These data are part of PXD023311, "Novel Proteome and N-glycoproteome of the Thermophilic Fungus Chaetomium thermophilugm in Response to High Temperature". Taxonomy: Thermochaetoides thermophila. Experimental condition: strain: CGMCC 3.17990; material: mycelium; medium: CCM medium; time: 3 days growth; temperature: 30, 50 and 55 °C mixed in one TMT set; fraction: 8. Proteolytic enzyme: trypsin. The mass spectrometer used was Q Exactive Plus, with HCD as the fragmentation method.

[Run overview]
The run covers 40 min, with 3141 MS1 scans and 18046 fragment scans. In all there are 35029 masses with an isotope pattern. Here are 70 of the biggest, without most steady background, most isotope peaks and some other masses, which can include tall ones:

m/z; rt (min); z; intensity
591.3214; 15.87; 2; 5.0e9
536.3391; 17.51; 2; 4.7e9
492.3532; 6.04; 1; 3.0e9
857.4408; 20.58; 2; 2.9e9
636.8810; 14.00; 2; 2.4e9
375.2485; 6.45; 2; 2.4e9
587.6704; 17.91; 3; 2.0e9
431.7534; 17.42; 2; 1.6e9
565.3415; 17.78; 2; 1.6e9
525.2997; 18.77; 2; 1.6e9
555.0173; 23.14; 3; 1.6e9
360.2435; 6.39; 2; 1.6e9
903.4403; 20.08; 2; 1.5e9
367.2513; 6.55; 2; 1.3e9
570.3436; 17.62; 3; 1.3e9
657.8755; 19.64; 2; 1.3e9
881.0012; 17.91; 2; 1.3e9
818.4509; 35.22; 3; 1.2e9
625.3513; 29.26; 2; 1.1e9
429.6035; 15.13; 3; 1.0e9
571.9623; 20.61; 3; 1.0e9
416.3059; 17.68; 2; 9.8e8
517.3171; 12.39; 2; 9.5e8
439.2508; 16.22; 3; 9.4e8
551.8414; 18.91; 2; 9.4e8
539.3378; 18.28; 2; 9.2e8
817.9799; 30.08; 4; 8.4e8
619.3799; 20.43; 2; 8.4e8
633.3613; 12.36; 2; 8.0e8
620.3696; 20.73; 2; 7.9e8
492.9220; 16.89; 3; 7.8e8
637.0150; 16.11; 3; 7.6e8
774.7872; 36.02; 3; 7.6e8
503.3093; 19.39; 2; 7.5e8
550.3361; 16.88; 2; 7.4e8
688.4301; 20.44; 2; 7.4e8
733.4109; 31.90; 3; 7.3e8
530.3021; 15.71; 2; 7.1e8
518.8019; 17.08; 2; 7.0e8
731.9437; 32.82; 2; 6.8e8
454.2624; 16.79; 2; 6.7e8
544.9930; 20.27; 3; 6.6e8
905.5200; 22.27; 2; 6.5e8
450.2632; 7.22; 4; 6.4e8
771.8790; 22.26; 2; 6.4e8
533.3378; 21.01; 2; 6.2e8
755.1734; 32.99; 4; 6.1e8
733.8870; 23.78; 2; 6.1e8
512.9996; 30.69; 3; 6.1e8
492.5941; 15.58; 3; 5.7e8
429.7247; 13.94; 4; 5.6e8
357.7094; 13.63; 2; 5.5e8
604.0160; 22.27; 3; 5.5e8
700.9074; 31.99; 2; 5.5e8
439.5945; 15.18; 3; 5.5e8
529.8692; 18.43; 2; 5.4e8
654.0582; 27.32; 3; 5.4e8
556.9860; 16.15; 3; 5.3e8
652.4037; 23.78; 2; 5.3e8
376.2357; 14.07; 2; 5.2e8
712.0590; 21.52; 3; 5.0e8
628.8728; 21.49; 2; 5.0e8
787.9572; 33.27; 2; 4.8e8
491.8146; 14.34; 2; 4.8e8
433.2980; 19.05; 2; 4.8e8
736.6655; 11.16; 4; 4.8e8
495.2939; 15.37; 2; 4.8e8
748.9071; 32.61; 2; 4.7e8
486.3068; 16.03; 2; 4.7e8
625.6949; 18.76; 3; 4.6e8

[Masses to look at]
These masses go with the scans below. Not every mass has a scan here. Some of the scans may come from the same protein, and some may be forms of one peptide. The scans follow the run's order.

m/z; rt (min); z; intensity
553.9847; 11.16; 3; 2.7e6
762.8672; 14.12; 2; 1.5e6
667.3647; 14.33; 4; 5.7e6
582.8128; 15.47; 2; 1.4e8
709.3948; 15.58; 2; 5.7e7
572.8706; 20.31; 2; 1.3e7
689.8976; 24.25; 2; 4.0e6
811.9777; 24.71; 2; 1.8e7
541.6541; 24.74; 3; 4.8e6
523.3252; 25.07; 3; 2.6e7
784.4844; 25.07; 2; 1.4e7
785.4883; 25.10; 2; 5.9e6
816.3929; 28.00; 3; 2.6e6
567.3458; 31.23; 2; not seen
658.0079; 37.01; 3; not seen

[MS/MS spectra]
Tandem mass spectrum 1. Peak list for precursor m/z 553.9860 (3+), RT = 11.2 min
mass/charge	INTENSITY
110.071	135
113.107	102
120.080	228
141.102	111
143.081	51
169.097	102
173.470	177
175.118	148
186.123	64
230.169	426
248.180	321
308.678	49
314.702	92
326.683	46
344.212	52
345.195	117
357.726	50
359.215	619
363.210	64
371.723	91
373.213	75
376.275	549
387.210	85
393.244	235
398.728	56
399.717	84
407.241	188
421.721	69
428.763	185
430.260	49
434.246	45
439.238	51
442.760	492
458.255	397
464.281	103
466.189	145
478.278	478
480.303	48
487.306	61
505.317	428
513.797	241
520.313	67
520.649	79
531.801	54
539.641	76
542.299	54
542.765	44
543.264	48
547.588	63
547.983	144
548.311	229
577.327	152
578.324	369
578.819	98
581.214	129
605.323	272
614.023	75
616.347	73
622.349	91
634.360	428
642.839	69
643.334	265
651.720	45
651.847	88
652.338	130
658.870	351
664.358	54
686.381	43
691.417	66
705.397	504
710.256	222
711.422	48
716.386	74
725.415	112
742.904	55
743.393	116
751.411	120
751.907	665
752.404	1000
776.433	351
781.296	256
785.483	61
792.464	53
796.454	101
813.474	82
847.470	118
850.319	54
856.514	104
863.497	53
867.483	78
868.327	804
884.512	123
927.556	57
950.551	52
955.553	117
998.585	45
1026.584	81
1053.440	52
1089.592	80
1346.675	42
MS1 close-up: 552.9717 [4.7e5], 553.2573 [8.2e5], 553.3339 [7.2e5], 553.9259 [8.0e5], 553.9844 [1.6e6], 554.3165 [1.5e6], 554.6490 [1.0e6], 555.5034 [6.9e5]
Candidate sequences:
#1 (tmt)-RLENAAAAEEK(tmt): confident
Source protein: Putative rangtp-binding protein (CTHT_0042610, G0SAK5, Chaetomium thermophilum)
Ion assignments: 376.275 y1; 505.317 y2; 634.360 y3; 705.397 y4; 776.433 y5; 847.470 y6; 314.702 b3²⁺; 371.723 b4²⁺; 813.474 b5; 407.241 b5²⁺; 884.512 b6; 442.760 b6²⁺; 955.553 b7; 478.278 b7²⁺; 1026.584 b8; 513.797 b8²⁺; 642.839 b10²⁺; 487.306 y2-H2O; 616.347 y3-H2O; 308.678 y3-H2O²⁺; 725.415 b4-NH3; 363.210 b4-NH3²⁺; 796.454 b5-NH3; 398.728 b5-NH3²⁺; 867.483 b6-NH3; 434.246 b6-NH3²⁺; 785.483 a5; 856.514 a6; 927.556 a7; 998.585 a8; 547.983 p-H2O³⁺; 548.311 p-NH3³⁺; 230.169 cleaved tag

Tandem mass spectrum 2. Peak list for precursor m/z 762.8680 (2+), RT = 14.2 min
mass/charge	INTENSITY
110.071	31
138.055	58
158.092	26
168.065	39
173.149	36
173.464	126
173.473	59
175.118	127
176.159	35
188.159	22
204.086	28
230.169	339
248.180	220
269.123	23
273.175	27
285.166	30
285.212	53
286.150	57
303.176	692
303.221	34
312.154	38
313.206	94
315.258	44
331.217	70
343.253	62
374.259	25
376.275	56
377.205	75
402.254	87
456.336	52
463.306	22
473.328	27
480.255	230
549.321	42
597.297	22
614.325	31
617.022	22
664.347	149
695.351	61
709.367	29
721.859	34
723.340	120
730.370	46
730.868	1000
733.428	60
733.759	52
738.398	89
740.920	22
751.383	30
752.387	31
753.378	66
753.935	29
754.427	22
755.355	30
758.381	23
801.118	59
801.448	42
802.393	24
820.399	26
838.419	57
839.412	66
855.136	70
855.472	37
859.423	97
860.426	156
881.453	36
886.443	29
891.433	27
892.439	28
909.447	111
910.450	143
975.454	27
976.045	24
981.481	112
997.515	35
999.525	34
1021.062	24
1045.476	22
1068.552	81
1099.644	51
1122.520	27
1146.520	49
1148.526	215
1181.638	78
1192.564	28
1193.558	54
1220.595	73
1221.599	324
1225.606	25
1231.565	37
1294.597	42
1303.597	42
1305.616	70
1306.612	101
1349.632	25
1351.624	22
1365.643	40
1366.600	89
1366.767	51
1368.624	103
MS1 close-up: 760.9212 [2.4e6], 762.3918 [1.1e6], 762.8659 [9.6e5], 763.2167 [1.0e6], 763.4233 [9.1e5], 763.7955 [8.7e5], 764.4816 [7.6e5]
Candidate sequences:
#1 (tmt)-M(ox)PNVDQDTGFR: probable
Source protein: Putative molybdenum ion binding protein (CTHT_0033010, G0S5H8, Chaetomium thermophilum)
Ion assignments: 175.118 y1; 480.255 y4; 723.340 y6; 1148.526 y10; 377.205 b1; 802.393 b5; 1045.476 b7; 1146.520 b8; 158.092 y1-NH3; 738.398 b5-CH4SO; 981.481 b7-CH4SO; 730.868 p-CH4SO²⁺; 230.169 cleaved tag
Another precursor seems to contribute: (tmt)-TAFDSSAPVDQR, 2+, precursor 761.89. Ions: 303.176 y2; 402.254 b2; 549.321 b3; 614.325 y5; 664.347 b4; 751.383 b5; 859.423 y8; 909.447 b7; 1220.595 b10

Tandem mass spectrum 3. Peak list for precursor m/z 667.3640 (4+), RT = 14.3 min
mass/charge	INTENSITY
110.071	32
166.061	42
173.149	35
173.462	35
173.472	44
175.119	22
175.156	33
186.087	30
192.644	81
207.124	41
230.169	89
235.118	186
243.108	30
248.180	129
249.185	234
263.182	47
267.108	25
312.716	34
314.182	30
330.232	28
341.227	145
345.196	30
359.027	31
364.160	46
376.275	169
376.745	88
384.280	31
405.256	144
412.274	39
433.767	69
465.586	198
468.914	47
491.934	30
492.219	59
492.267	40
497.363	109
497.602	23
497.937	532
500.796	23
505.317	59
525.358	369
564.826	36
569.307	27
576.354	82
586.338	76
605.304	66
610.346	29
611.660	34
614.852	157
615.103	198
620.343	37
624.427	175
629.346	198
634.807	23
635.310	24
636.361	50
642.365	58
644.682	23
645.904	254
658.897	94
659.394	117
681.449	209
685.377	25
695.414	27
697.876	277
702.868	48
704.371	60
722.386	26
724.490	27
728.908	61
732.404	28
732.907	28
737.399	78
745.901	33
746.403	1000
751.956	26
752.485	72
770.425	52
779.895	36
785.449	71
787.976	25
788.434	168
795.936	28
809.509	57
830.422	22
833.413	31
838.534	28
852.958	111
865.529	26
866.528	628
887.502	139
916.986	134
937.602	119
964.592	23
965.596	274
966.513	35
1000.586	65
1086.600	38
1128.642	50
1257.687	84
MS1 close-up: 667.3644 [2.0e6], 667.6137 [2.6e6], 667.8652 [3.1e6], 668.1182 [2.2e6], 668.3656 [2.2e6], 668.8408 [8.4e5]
Candidate sequences: no peptide assigned

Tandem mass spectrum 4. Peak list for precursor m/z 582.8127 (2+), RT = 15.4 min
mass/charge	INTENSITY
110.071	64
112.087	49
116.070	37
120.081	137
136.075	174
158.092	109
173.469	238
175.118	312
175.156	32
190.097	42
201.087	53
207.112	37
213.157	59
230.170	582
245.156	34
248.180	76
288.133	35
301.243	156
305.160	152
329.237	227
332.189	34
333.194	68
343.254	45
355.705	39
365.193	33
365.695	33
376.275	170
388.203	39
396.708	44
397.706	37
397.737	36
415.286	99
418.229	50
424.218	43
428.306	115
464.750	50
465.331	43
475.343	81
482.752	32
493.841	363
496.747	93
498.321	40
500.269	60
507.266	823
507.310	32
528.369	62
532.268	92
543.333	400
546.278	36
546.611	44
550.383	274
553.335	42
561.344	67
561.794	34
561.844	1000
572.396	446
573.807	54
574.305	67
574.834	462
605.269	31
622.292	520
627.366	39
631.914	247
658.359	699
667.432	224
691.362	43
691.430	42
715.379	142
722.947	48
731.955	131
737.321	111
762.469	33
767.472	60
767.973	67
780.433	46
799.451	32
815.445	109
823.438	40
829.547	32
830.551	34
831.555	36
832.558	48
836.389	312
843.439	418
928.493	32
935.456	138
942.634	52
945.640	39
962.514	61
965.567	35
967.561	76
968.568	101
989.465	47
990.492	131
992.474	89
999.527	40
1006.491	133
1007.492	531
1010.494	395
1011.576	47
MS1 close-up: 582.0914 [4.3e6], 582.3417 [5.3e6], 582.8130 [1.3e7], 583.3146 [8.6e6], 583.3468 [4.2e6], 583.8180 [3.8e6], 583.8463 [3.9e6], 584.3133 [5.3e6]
Candidate sequences:
#1 (tmt)-VVDDGQFR: confident
Source protein: 3-hydroxyanthranilate 3,4-dioxygenase (BNA1, G0SCC1, Chaetomium thermophilum)
Ion assignments: 175.118 y1; 507.266 y4; 622.292 y5; 737.321 y6; 836.389 y7; 329.237 b1; 428.306 b2; 543.333 b3; 658.359 b4; 715.379 b5; 843.439 b6; 158.092 y1-NH3; 305.160 y2-NH3; 605.269 y5-NH3; 301.243 a1; 815.445 a6; 573.807 p-H2O²⁺; 574.305 p-NH3²⁺; 112.087 imm. R-NH3; 120.081 imm. F; 230.170 cleaved tag

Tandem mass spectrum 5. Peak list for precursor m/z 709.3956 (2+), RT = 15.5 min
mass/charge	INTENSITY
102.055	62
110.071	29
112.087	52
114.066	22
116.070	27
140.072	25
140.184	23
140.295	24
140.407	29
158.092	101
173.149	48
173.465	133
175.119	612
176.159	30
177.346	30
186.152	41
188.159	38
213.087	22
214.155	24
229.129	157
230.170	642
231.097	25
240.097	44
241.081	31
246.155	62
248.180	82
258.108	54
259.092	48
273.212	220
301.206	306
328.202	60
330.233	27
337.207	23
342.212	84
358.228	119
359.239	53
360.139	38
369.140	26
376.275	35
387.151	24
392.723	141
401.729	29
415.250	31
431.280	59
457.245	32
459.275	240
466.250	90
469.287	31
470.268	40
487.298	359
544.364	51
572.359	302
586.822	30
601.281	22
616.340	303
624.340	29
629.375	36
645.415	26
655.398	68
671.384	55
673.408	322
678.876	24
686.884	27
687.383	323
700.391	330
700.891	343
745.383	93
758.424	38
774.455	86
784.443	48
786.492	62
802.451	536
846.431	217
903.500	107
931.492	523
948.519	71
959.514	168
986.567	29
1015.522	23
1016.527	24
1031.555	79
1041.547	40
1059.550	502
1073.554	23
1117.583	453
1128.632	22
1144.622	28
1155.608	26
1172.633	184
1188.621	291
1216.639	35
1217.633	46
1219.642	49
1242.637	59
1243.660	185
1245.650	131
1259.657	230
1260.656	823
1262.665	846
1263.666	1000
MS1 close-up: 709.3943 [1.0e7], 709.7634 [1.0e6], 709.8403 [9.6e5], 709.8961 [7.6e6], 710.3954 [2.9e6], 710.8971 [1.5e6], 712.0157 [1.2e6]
Candidate sequences:
#1 (tmt)-AGTLTEEQLAR: confident
Source protein: Acylphosphatase-like domain-containing protein (CTHT_0009720, G0S0E4, Chaetomium thermophilum)
Ion assignments: 175.119 y1; 246.155 y2; 359.239 y3; 487.298 y4; 616.340 y5; 745.383 y6; 846.431 y7; 959.514 y8; 1117.583 y10; 301.206 b1; 358.228 b2; 459.275 b3; 572.359 b4; 673.408 b5; 802.451 b6; 931.492 b7; 1059.550 b8; 1172.633 b9; 1243.660 b10; 158.092 y1-NH3; 229.129 y2-NH3; 342.212 y3-NH3; 469.287 y4-H2O; 470.268 y4-NH3; 655.398 b5-H2O; 784.443 b6-H2O; 1041.547 b8-H2O; 1155.608 b9-NH3; 273.212 a1; 330.233 a2; 431.280 a3; 544.364 a4; 645.415 a5; 774.455 a6; 903.500 a7; 1031.555 a8; 700.391 p-H2O²⁺; 213.087 TE-H2O internal; 231.097 TE internal; 240.097 EQ-H2O internal; 241.081 EE-H2O internal; 258.108 EQ internal; 259.092 EE internal; 360.139 TEE internal; 369.140 EEQ-H2O internal; 387.151 EEQ internal; 102.055 imm. E; 112.087 imm. R-NH3; 230.170 cleaved tag; 700.891 p-H2O²⁺ 13C

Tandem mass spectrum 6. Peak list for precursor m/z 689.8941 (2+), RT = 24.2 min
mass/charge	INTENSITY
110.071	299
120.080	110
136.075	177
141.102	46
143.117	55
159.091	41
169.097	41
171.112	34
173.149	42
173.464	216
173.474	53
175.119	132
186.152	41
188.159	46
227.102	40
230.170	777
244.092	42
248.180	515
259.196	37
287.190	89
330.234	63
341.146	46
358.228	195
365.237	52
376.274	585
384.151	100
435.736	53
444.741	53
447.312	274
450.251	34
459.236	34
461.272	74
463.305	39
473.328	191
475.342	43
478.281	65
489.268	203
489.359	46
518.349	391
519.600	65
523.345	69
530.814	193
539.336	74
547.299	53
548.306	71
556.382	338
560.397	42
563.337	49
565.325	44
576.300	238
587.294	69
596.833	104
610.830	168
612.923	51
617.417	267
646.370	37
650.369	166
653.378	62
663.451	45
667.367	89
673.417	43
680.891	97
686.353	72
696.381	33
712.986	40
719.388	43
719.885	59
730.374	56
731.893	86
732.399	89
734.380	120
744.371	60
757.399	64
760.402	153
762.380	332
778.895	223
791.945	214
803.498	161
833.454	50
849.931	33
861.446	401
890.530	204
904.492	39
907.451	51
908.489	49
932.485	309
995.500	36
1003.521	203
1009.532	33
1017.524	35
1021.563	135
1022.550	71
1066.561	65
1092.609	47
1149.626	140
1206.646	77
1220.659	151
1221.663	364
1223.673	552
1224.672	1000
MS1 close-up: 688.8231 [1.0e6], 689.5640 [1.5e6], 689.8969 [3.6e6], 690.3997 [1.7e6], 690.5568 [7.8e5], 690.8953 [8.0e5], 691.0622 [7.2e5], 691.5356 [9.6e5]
Candidate sequences:
#1 (tmt)-GAMSWVAAK(tmt): probable
Source protein: Putative molybdenum ion binding protein (CTHT_0033010, G0S5H8, Chaetomium thermophilum)
Ion assignments: 376.274 y1; 447.312 y2; 518.349 y3; 617.417 y4; 803.498 y5; 890.530 y6; 1021.563 y7; 1092.609 y8; 287.190 b1; 358.228 b2; 489.268 b3; 576.300 b4; 762.380 b5; 861.446 b6; 932.485 b7; 1003.521 b8; 744.371 b5-H2O; 259.196 a1; 330.234 a2; 461.272 a3; 548.306 a4; 734.380 a5; 833.454 a6; 904.492 a7; 680.891 p-H2O²⁺; 159.091 imm. W; 230.170 cleaved tag

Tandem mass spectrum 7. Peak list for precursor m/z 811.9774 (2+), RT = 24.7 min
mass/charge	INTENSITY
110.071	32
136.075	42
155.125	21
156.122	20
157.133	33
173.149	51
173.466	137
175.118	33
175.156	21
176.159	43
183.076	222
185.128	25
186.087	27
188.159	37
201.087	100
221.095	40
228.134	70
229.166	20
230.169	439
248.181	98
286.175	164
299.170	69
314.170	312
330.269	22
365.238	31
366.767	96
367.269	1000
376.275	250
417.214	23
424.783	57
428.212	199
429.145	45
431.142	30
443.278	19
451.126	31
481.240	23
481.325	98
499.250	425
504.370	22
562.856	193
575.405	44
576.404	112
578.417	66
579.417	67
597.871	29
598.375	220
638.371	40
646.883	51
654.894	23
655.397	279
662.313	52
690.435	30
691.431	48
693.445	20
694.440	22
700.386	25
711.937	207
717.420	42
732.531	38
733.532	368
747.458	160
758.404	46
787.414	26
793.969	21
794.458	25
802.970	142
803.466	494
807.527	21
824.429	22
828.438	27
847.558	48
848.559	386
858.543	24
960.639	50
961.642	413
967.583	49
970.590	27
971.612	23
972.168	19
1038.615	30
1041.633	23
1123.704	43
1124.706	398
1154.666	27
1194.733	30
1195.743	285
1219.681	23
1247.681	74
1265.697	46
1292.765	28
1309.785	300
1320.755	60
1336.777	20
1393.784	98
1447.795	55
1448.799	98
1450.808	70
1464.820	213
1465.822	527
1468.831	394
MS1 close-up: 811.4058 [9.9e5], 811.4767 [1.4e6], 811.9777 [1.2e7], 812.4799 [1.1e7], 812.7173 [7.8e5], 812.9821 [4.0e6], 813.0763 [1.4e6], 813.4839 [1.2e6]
Candidate sequences:
#1 (ac)-SALNAYIDK(tmt)K(tmt): confident
Source protein: LSM2-LSM8 complex subunit LSM8 (LSM8, G0SEY1, Chaetomium thermophilum)
Ion assignments: 376.275 y1; 733.532 y2; 848.559 y3; 961.642 y4; 1124.706 y5; 562.856 y5²⁺; 1195.743 y6; 598.375 y6²⁺; 1309.785 y7; 655.397 y7²⁺; 711.937 y8²⁺; 747.458 y9²⁺; 201.087 b2; 314.170 b3; 428.212 b4; 499.250 b5; 662.313 b6; 1247.681 b9; 1292.765 y7-NH3; 646.883 y7-NH3²⁺; 183.076 b2-H2O; 481.240 b5-H2O; 286.175 a3; 1219.681 a9; 802.970 p-H2O²⁺; 803.466 p-NH3²⁺; 157.133 AL-CO internal; 185.128 AL internal; 186.087 NA internal; 228.134 LN internal; 299.170 ALN internal; 136.075 imm. Y; 230.169 cleaved tag

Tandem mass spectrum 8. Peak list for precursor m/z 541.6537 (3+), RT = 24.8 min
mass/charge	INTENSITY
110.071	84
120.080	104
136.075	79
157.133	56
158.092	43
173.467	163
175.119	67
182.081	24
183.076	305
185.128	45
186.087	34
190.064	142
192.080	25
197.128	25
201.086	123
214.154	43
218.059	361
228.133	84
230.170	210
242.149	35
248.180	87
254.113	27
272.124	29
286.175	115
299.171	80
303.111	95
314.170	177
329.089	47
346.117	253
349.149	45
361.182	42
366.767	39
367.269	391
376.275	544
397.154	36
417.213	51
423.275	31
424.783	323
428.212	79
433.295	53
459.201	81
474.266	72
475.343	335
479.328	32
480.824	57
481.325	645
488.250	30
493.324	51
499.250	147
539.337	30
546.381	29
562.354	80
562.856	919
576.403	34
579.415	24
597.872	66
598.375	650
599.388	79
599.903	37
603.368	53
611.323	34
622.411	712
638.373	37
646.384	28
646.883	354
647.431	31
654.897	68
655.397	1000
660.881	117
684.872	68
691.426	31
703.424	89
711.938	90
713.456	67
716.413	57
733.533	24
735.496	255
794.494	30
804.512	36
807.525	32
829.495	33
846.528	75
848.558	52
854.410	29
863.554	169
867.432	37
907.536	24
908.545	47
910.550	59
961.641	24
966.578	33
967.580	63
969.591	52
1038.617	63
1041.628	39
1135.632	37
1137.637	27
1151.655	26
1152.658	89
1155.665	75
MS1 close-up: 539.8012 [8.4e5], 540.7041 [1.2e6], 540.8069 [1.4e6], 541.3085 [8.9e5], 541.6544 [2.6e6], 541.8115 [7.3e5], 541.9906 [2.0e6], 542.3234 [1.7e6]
Same neutral mass as scan 7, at another charge and at about the same time. Recurring here: that scan's y1, y2, y3, y4, y5²⁺, y6²⁺, y7²⁺ and y8²⁺.
Candidate sequences:
#1 (ac)-SALNAYIDK(tmt)K(tmt): confident
Source protein: LSM2-LSM8 complex subunit LSM8 (LSM8, G0SEY1, Chaetomium thermophilum)
Ion assignments: 376.275 y1; 733.533 y2; 367.269 y2²⁺; 848.558 y3; 424.783 y3²⁺; 961.641 y4; 481.325 y4²⁺; 562.856 y5²⁺; 598.375 y6²⁺; 655.397 y7²⁺; 711.938 y8²⁺; 201.086 b2; 314.170 b3; 428.212 b4; 499.250 b5; 646.384 y7-H2O²⁺; 646.883 y7-NH3²⁺; 703.424 y8-NH3²⁺; 183.076 b2-H2O; 286.175 a3; 157.133 AL-CO internal; 158.092 NA-CO internal; 185.128 AL internal; 186.087 NA internal; 228.133 LN internal; 299.171 ALN internal; 349.149 NAY internal; 136.075 imm. Y; 230.170 cleaved tag

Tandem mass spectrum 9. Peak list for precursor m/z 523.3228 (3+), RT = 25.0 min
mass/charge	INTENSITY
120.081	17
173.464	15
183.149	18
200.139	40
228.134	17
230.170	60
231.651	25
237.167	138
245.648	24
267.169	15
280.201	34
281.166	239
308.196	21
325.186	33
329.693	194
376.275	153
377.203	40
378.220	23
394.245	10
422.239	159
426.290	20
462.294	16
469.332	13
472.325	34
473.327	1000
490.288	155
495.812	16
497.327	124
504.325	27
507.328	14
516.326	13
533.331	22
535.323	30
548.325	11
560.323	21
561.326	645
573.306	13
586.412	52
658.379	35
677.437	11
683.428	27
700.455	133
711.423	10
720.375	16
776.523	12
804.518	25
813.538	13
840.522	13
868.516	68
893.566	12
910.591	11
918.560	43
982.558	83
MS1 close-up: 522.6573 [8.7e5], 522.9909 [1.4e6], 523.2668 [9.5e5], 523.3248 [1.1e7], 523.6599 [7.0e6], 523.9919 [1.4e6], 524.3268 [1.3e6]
Candidate sequences:
#1 (tmt)-M(ox)LAPPINLPK(tmt): confident
Source protein: 3-hydroxyanthranilate 3,4-dioxygenase (BNA1, G0SCC1, Chaetomium thermophilum)
Ion assignments: 376.275 y1; 473.327 y2; 237.167 y2²⁺; 586.412 y3; 700.455 y4; 813.538 y5; 910.591 y6; 504.325 y7²⁺; 377.203 b1; 490.288 b2; 561.326 b3; 658.379 b4; 868.516 b6; 982.558 b7; 683.428 y4-NH3; 893.566 y6-NH3; 495.812 y7-NH3²⁺; 426.290 b2-CH4SO; 497.327 b3-CH4SO; 804.518 b6-CH4SO; 918.560 b7-CH4SO; 462.294 a2; 533.331 a3; 840.522 a6; 200.139 IN-CO internal; 228.134 IN internal; 308.196 PPI internal; 325.186 PIN internal; 422.239 PPIN internal; 535.323 PPINL internal; 230.170 cleaved tag

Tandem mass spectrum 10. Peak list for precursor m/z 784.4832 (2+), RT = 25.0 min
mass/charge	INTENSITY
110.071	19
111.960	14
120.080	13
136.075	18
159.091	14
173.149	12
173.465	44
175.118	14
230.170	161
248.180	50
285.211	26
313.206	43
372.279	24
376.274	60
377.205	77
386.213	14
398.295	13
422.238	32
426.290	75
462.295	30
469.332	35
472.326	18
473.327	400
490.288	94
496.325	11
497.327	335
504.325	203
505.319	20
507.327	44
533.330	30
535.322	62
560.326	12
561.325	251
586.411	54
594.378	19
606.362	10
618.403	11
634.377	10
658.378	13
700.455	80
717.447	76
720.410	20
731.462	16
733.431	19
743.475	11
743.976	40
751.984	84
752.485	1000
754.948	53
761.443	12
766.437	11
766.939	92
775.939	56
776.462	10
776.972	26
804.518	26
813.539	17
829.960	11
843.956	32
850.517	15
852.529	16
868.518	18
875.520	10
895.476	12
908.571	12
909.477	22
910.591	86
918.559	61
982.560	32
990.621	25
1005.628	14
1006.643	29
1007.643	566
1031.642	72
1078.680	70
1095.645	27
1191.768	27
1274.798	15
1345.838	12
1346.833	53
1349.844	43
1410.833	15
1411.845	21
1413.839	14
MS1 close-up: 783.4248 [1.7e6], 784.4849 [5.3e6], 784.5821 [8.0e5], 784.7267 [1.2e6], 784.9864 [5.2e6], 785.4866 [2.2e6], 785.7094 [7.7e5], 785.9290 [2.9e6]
The same neutral mass as scan 9, at another charge and at about the same time. The peaks in common include scan 9's b7, y1, y2, y3, y4, y5, y6 and y7²⁺.
Candidate sequences:
#1 (tmt)-M(ox)LAPPINLPK(tmt): confident
Source protein: 3-hydroxyanthranilate 3,4-dioxygenase (BNA1, G0SCC1, Chaetomium thermophilum)
Ion assignments: 376.274 y1; 473.327 y2; 586.411 y3; 700.455 y4; 813.539 y5; 910.591 y6; 1007.643 y7; 504.325 y7²⁺; 1078.680 y8; 1191.768 y9; 377.205 b1; 490.288 b2; 561.325 b3; 658.378 b4; 868.518 b6; 982.560 b7; 1095.645 b8; 990.621 y7-NH3; 426.290 b2-CH4SO; 497.327 b3-CH4SO; 594.378 b4-CH4SO; 804.518 b6-CH4SO; 918.559 b7-CH4SO; 1031.642 b8-CH4SO; 462.295 a2; 533.330 a3; 752.485 p-CH4SO²⁺; 422.238 PPIN internal; 535.322 PPINL internal; 230.170 cleaved tag

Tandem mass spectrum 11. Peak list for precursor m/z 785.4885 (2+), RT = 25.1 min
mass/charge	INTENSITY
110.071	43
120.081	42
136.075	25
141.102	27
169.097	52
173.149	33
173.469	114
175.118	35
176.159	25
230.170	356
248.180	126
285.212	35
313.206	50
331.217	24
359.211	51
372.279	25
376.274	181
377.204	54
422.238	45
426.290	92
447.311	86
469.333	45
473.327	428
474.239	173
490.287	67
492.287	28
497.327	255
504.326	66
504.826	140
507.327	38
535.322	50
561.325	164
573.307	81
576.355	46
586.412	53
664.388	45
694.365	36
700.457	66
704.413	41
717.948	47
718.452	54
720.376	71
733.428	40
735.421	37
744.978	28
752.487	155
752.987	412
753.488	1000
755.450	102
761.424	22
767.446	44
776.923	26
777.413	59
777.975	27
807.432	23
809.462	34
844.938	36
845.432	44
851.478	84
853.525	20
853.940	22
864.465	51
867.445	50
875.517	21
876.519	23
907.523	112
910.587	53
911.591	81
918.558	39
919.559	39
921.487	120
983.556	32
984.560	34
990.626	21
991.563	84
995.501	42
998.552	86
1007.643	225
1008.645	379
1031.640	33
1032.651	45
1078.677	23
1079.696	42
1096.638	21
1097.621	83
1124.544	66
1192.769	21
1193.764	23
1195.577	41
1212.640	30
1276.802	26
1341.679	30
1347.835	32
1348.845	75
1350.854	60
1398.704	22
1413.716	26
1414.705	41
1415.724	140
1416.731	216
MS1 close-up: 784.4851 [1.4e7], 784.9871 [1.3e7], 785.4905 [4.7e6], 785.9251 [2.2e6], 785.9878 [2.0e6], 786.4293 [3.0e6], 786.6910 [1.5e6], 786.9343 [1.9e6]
Candidate sequences:
#1 (tmt)-M(ox)LAPPINLPK(tmt) with an M+2 precursor: confident
Source protein: 3-hydroxyanthranilate 3,4-dioxygenase (BNA1, G0SCC1, Chaetomium thermophilum)
Ion assignments: 376.274 y1; 473.327 y2; 586.412 y3; 700.457 y4; 910.587 y6; 1007.643 y7; 504.326 y7²⁺; 1078.677 y8; 377.204 b1; 490.287 b2; 561.325 b3; 990.626 y7-NH3; 426.290 b2-CH4SO; 497.327 b3-CH4SO; 918.558 b7-CH4SO; 1031.640 b8-CH4SO; 752.487 p-CH4SO²⁺; 230.170 cleaved tag; 504.826 y7²⁺ 13C; 752.987 p-CH4SO²⁺ 13C; 753.488 p-CH4SO²⁺ 13C2; 911.591 y6 13C; 919.559 b7-CH4SO 13C; 1008.645 y7 13C; 1032.651 b8-CH4SO 13C

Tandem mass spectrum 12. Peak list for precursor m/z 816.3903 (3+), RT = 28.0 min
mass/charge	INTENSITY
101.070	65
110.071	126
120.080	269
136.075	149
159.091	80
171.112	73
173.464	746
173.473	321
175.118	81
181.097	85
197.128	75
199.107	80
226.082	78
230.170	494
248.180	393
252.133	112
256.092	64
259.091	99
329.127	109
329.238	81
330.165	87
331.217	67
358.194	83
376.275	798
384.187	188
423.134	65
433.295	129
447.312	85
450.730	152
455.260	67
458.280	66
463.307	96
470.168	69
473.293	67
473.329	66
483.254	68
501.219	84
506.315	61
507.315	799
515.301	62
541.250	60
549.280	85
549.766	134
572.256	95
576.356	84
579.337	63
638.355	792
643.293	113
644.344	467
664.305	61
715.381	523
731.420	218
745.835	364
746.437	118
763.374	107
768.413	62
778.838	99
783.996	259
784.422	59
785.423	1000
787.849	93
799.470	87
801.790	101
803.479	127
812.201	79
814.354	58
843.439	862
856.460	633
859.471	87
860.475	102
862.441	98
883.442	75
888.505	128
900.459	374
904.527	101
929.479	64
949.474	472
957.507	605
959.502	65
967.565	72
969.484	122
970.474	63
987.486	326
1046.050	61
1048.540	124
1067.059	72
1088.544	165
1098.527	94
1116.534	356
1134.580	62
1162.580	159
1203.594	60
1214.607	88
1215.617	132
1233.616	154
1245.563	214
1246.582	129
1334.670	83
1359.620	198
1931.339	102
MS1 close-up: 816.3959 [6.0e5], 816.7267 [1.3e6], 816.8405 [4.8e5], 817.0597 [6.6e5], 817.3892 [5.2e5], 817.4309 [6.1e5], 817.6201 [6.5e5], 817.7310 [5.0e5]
Candidate sequences:
#1 (tmt)-VEGEAQGSEENMTAFMMK(tmt): confident
Source protein: Acylphosphatase-like domain-containing protein (CTHT_0009720, G0S0E4, Chaetomium thermophilum)
Ion assignments: 376.275 y1; 507.315 y2; 638.355 y3; 785.423 y4; 856.460 y5; 957.507 y6; 1088.544 y7; 329.238 b1; 458.280 b2; 515.301 b3; 644.344 b4; 715.381 b5; 843.439 b6; 900.459 b7; 987.486 b8; 1116.534 b9; 1359.620 b11; 883.442 b7-NH3; 969.484 b8-H2O; 970.474 b8-NH3; 1098.527 b9-H2O; 959.502 a8; 259.091 EE internal; 101.070 imm. Q; 120.080 imm. F; 230.170 cleaved tag

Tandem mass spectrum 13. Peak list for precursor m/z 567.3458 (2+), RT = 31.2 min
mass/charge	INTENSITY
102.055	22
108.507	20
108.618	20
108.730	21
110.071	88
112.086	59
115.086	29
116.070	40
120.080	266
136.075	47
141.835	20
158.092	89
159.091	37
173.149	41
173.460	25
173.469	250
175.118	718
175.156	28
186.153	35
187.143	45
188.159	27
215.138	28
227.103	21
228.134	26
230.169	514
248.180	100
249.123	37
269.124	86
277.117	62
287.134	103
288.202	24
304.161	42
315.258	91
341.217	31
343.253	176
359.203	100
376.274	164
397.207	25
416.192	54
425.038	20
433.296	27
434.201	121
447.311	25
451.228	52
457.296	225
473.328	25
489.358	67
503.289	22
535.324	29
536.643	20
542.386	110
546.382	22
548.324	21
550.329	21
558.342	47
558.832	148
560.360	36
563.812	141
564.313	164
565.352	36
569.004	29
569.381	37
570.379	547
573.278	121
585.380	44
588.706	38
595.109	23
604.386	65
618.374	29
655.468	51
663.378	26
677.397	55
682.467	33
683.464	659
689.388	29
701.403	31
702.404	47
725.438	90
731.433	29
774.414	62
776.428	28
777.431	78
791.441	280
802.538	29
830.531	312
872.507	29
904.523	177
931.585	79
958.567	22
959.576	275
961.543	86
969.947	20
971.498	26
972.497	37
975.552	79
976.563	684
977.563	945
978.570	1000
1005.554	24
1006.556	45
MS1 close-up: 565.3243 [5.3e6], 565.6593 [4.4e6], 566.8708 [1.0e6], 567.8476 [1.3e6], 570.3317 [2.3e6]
Candidate sequences:
#1 (tmt)-LNLLFER: confident
Source protein: DNA-directed RNA polymerase subunit (CTHT_0002960, G0RZH3, Chaetomium thermophilum)
Ion assignments: 175.118 y1; 304.161 y2; 451.228 y3; 564.313 y4; 677.397 y5; 791.441 y6; 343.253 b1; 457.296 b2; 570.379 b3; 683.464 b4; 830.531 b5; 959.576 b6; 158.092 y1-NH3; 287.134 y2-NH3; 434.201 y3-NH3; 774.414 y6-NH3; 315.258 a1; 542.386 a3; 655.468 a4; 802.538 a5; 931.585 a6; 558.342 p-H2O²⁺; 558.832 p-NH3²⁺; 228.134 NL internal; 249.123 FE-CO internal; 277.117 FE internal; 341.217 NLL internal; 102.055 imm. E; 112.086 imm. R-NH3; 120.080 imm. F; 230.169 cleaved tag

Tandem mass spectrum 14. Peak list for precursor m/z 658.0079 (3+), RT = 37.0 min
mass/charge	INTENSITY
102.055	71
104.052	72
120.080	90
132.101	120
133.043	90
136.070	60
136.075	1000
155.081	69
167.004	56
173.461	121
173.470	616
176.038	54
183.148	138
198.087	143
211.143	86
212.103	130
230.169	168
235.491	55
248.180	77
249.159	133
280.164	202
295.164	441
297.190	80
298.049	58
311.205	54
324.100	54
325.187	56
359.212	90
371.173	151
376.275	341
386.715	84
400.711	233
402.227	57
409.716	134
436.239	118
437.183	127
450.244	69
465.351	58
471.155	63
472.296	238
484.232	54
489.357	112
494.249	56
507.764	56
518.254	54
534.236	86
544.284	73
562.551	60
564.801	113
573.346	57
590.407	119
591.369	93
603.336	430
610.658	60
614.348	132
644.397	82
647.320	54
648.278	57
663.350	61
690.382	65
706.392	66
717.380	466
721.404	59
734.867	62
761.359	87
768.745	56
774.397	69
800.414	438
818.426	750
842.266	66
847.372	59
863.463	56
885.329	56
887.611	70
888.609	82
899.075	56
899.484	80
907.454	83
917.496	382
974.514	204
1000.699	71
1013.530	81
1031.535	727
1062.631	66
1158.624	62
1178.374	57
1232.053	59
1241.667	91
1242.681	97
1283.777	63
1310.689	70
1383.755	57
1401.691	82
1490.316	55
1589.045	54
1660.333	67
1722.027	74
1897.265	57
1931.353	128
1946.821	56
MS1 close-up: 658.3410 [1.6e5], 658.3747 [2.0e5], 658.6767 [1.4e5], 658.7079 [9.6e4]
Candidate sequences:
#1 (tmt)-ELMNTVGGPLC(cam)YIYI: confident
Source protein: Tyrosinase copper-binding domain-containing protein (CTHT_0018720, G0S2W4, Chaetomium thermophilum)
Ion assignments: 132.101 y1; 295.164 y2; 359.212 b1; 472.296 b2; 603.336 b3; 717.380 b4; 818.426 b5; 917.496 b6; 974.514 b7; 1031.535 b8; 1241.667 b10; 1401.691 b11; 800.414 b5-H2O; 899.484 b6-H2O; 1013.530 b8-H2O; 155.081 GP internal; 183.148 PL-CO internal; 211.143 PL internal; 212.103 GGP internal; 324.100 C(cam)Y internal; 325.187 GGPL internal; 371.173 PLC(cam) internal; 437.183 LC(cam)Y internal; 534.236 PLC(cam)Y internal; 647.320 PLC(cam)YI internal; 102.055 imm. E; 104.052 imm. M; 133.043 imm. C(cam); 136.075 imm. Y; 230.169 cleaved tag; 1242.681 b10 13C

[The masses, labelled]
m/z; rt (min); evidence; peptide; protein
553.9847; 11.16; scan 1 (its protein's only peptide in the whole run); (tmt)-RLENAAAAEEK(tmt); Putative rangtp-binding protein (G0SAK5) (rests on one peptide)
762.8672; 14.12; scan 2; (tmt)-M(ox)PNVDQDTGFR; Putative molybdenum ion binding protein (G0S5H8)
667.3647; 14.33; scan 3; no label; -
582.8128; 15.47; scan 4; (tmt)-VVDDGQFR; BNA1
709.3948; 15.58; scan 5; (tmt)-AGTLTEEQLAR; Acylphosphatase-like domain-containing protein (G0S0E4)
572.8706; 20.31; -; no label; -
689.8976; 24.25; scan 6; (tmt)-GAMSWVAAK(tmt); Putative molybdenum ion binding protein (G0S5H8)
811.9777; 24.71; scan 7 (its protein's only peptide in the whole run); (ac)-SALNAYIDK(tmt)K(tmt); LSM8 (rests on one peptide)
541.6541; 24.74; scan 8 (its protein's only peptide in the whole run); (ac)-SALNAYIDK(tmt)K(tmt); LSM8 (rests on one peptide)
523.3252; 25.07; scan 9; (tmt)-M(ox)LAPPINLPK(tmt); BNA1
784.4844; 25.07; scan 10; (tmt)-M(ox)LAPPINLPK(tmt); BNA1
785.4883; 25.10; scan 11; (tmt)-M(ox)LAPPINLPK(tmt) with an M+2 precursor; BNA1
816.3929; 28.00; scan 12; (tmt)-VEGEAQGSEENMTAFMMK(tmt); Acylphosphatase-like domain-containing protein (G0S0E4)
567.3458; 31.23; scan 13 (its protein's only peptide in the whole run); (tmt)-LNLLFER; DNA-directed RNA polymerase subunit (G0RZH3) (rests on one peptide)
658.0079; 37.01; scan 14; (tmt)-ELMNTVGGPLC(cam)YIYI; Tyrosinase copper-binding domain-containing protein (G0S2W4)

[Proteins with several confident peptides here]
- Scans 2 and 6: 2 peptides of Putative molybdenum ion binding protein (CTHT_0033010, G0S5H8, Chaetomium thermophilum). These scans cover residues 209-217 and 396-406 of its 471 residues.
- Scans 4, 9, 10 and 11: 2 peptides of 3-hydroxyanthranilate 3,4-dioxygenase (BNA1, G0SCC1, Chaetomium thermophilum). These scans cover residues 1-10 and 67-74 of its 180 residues.
- Scans 5 and 12: 2 peptides of Acylphosphatase-like domain-containing protein (CTHT_0009720, G0S0E4, Chaetomium thermophilum). These scans cover residues 29-39 and 503-520 of its 554 residues.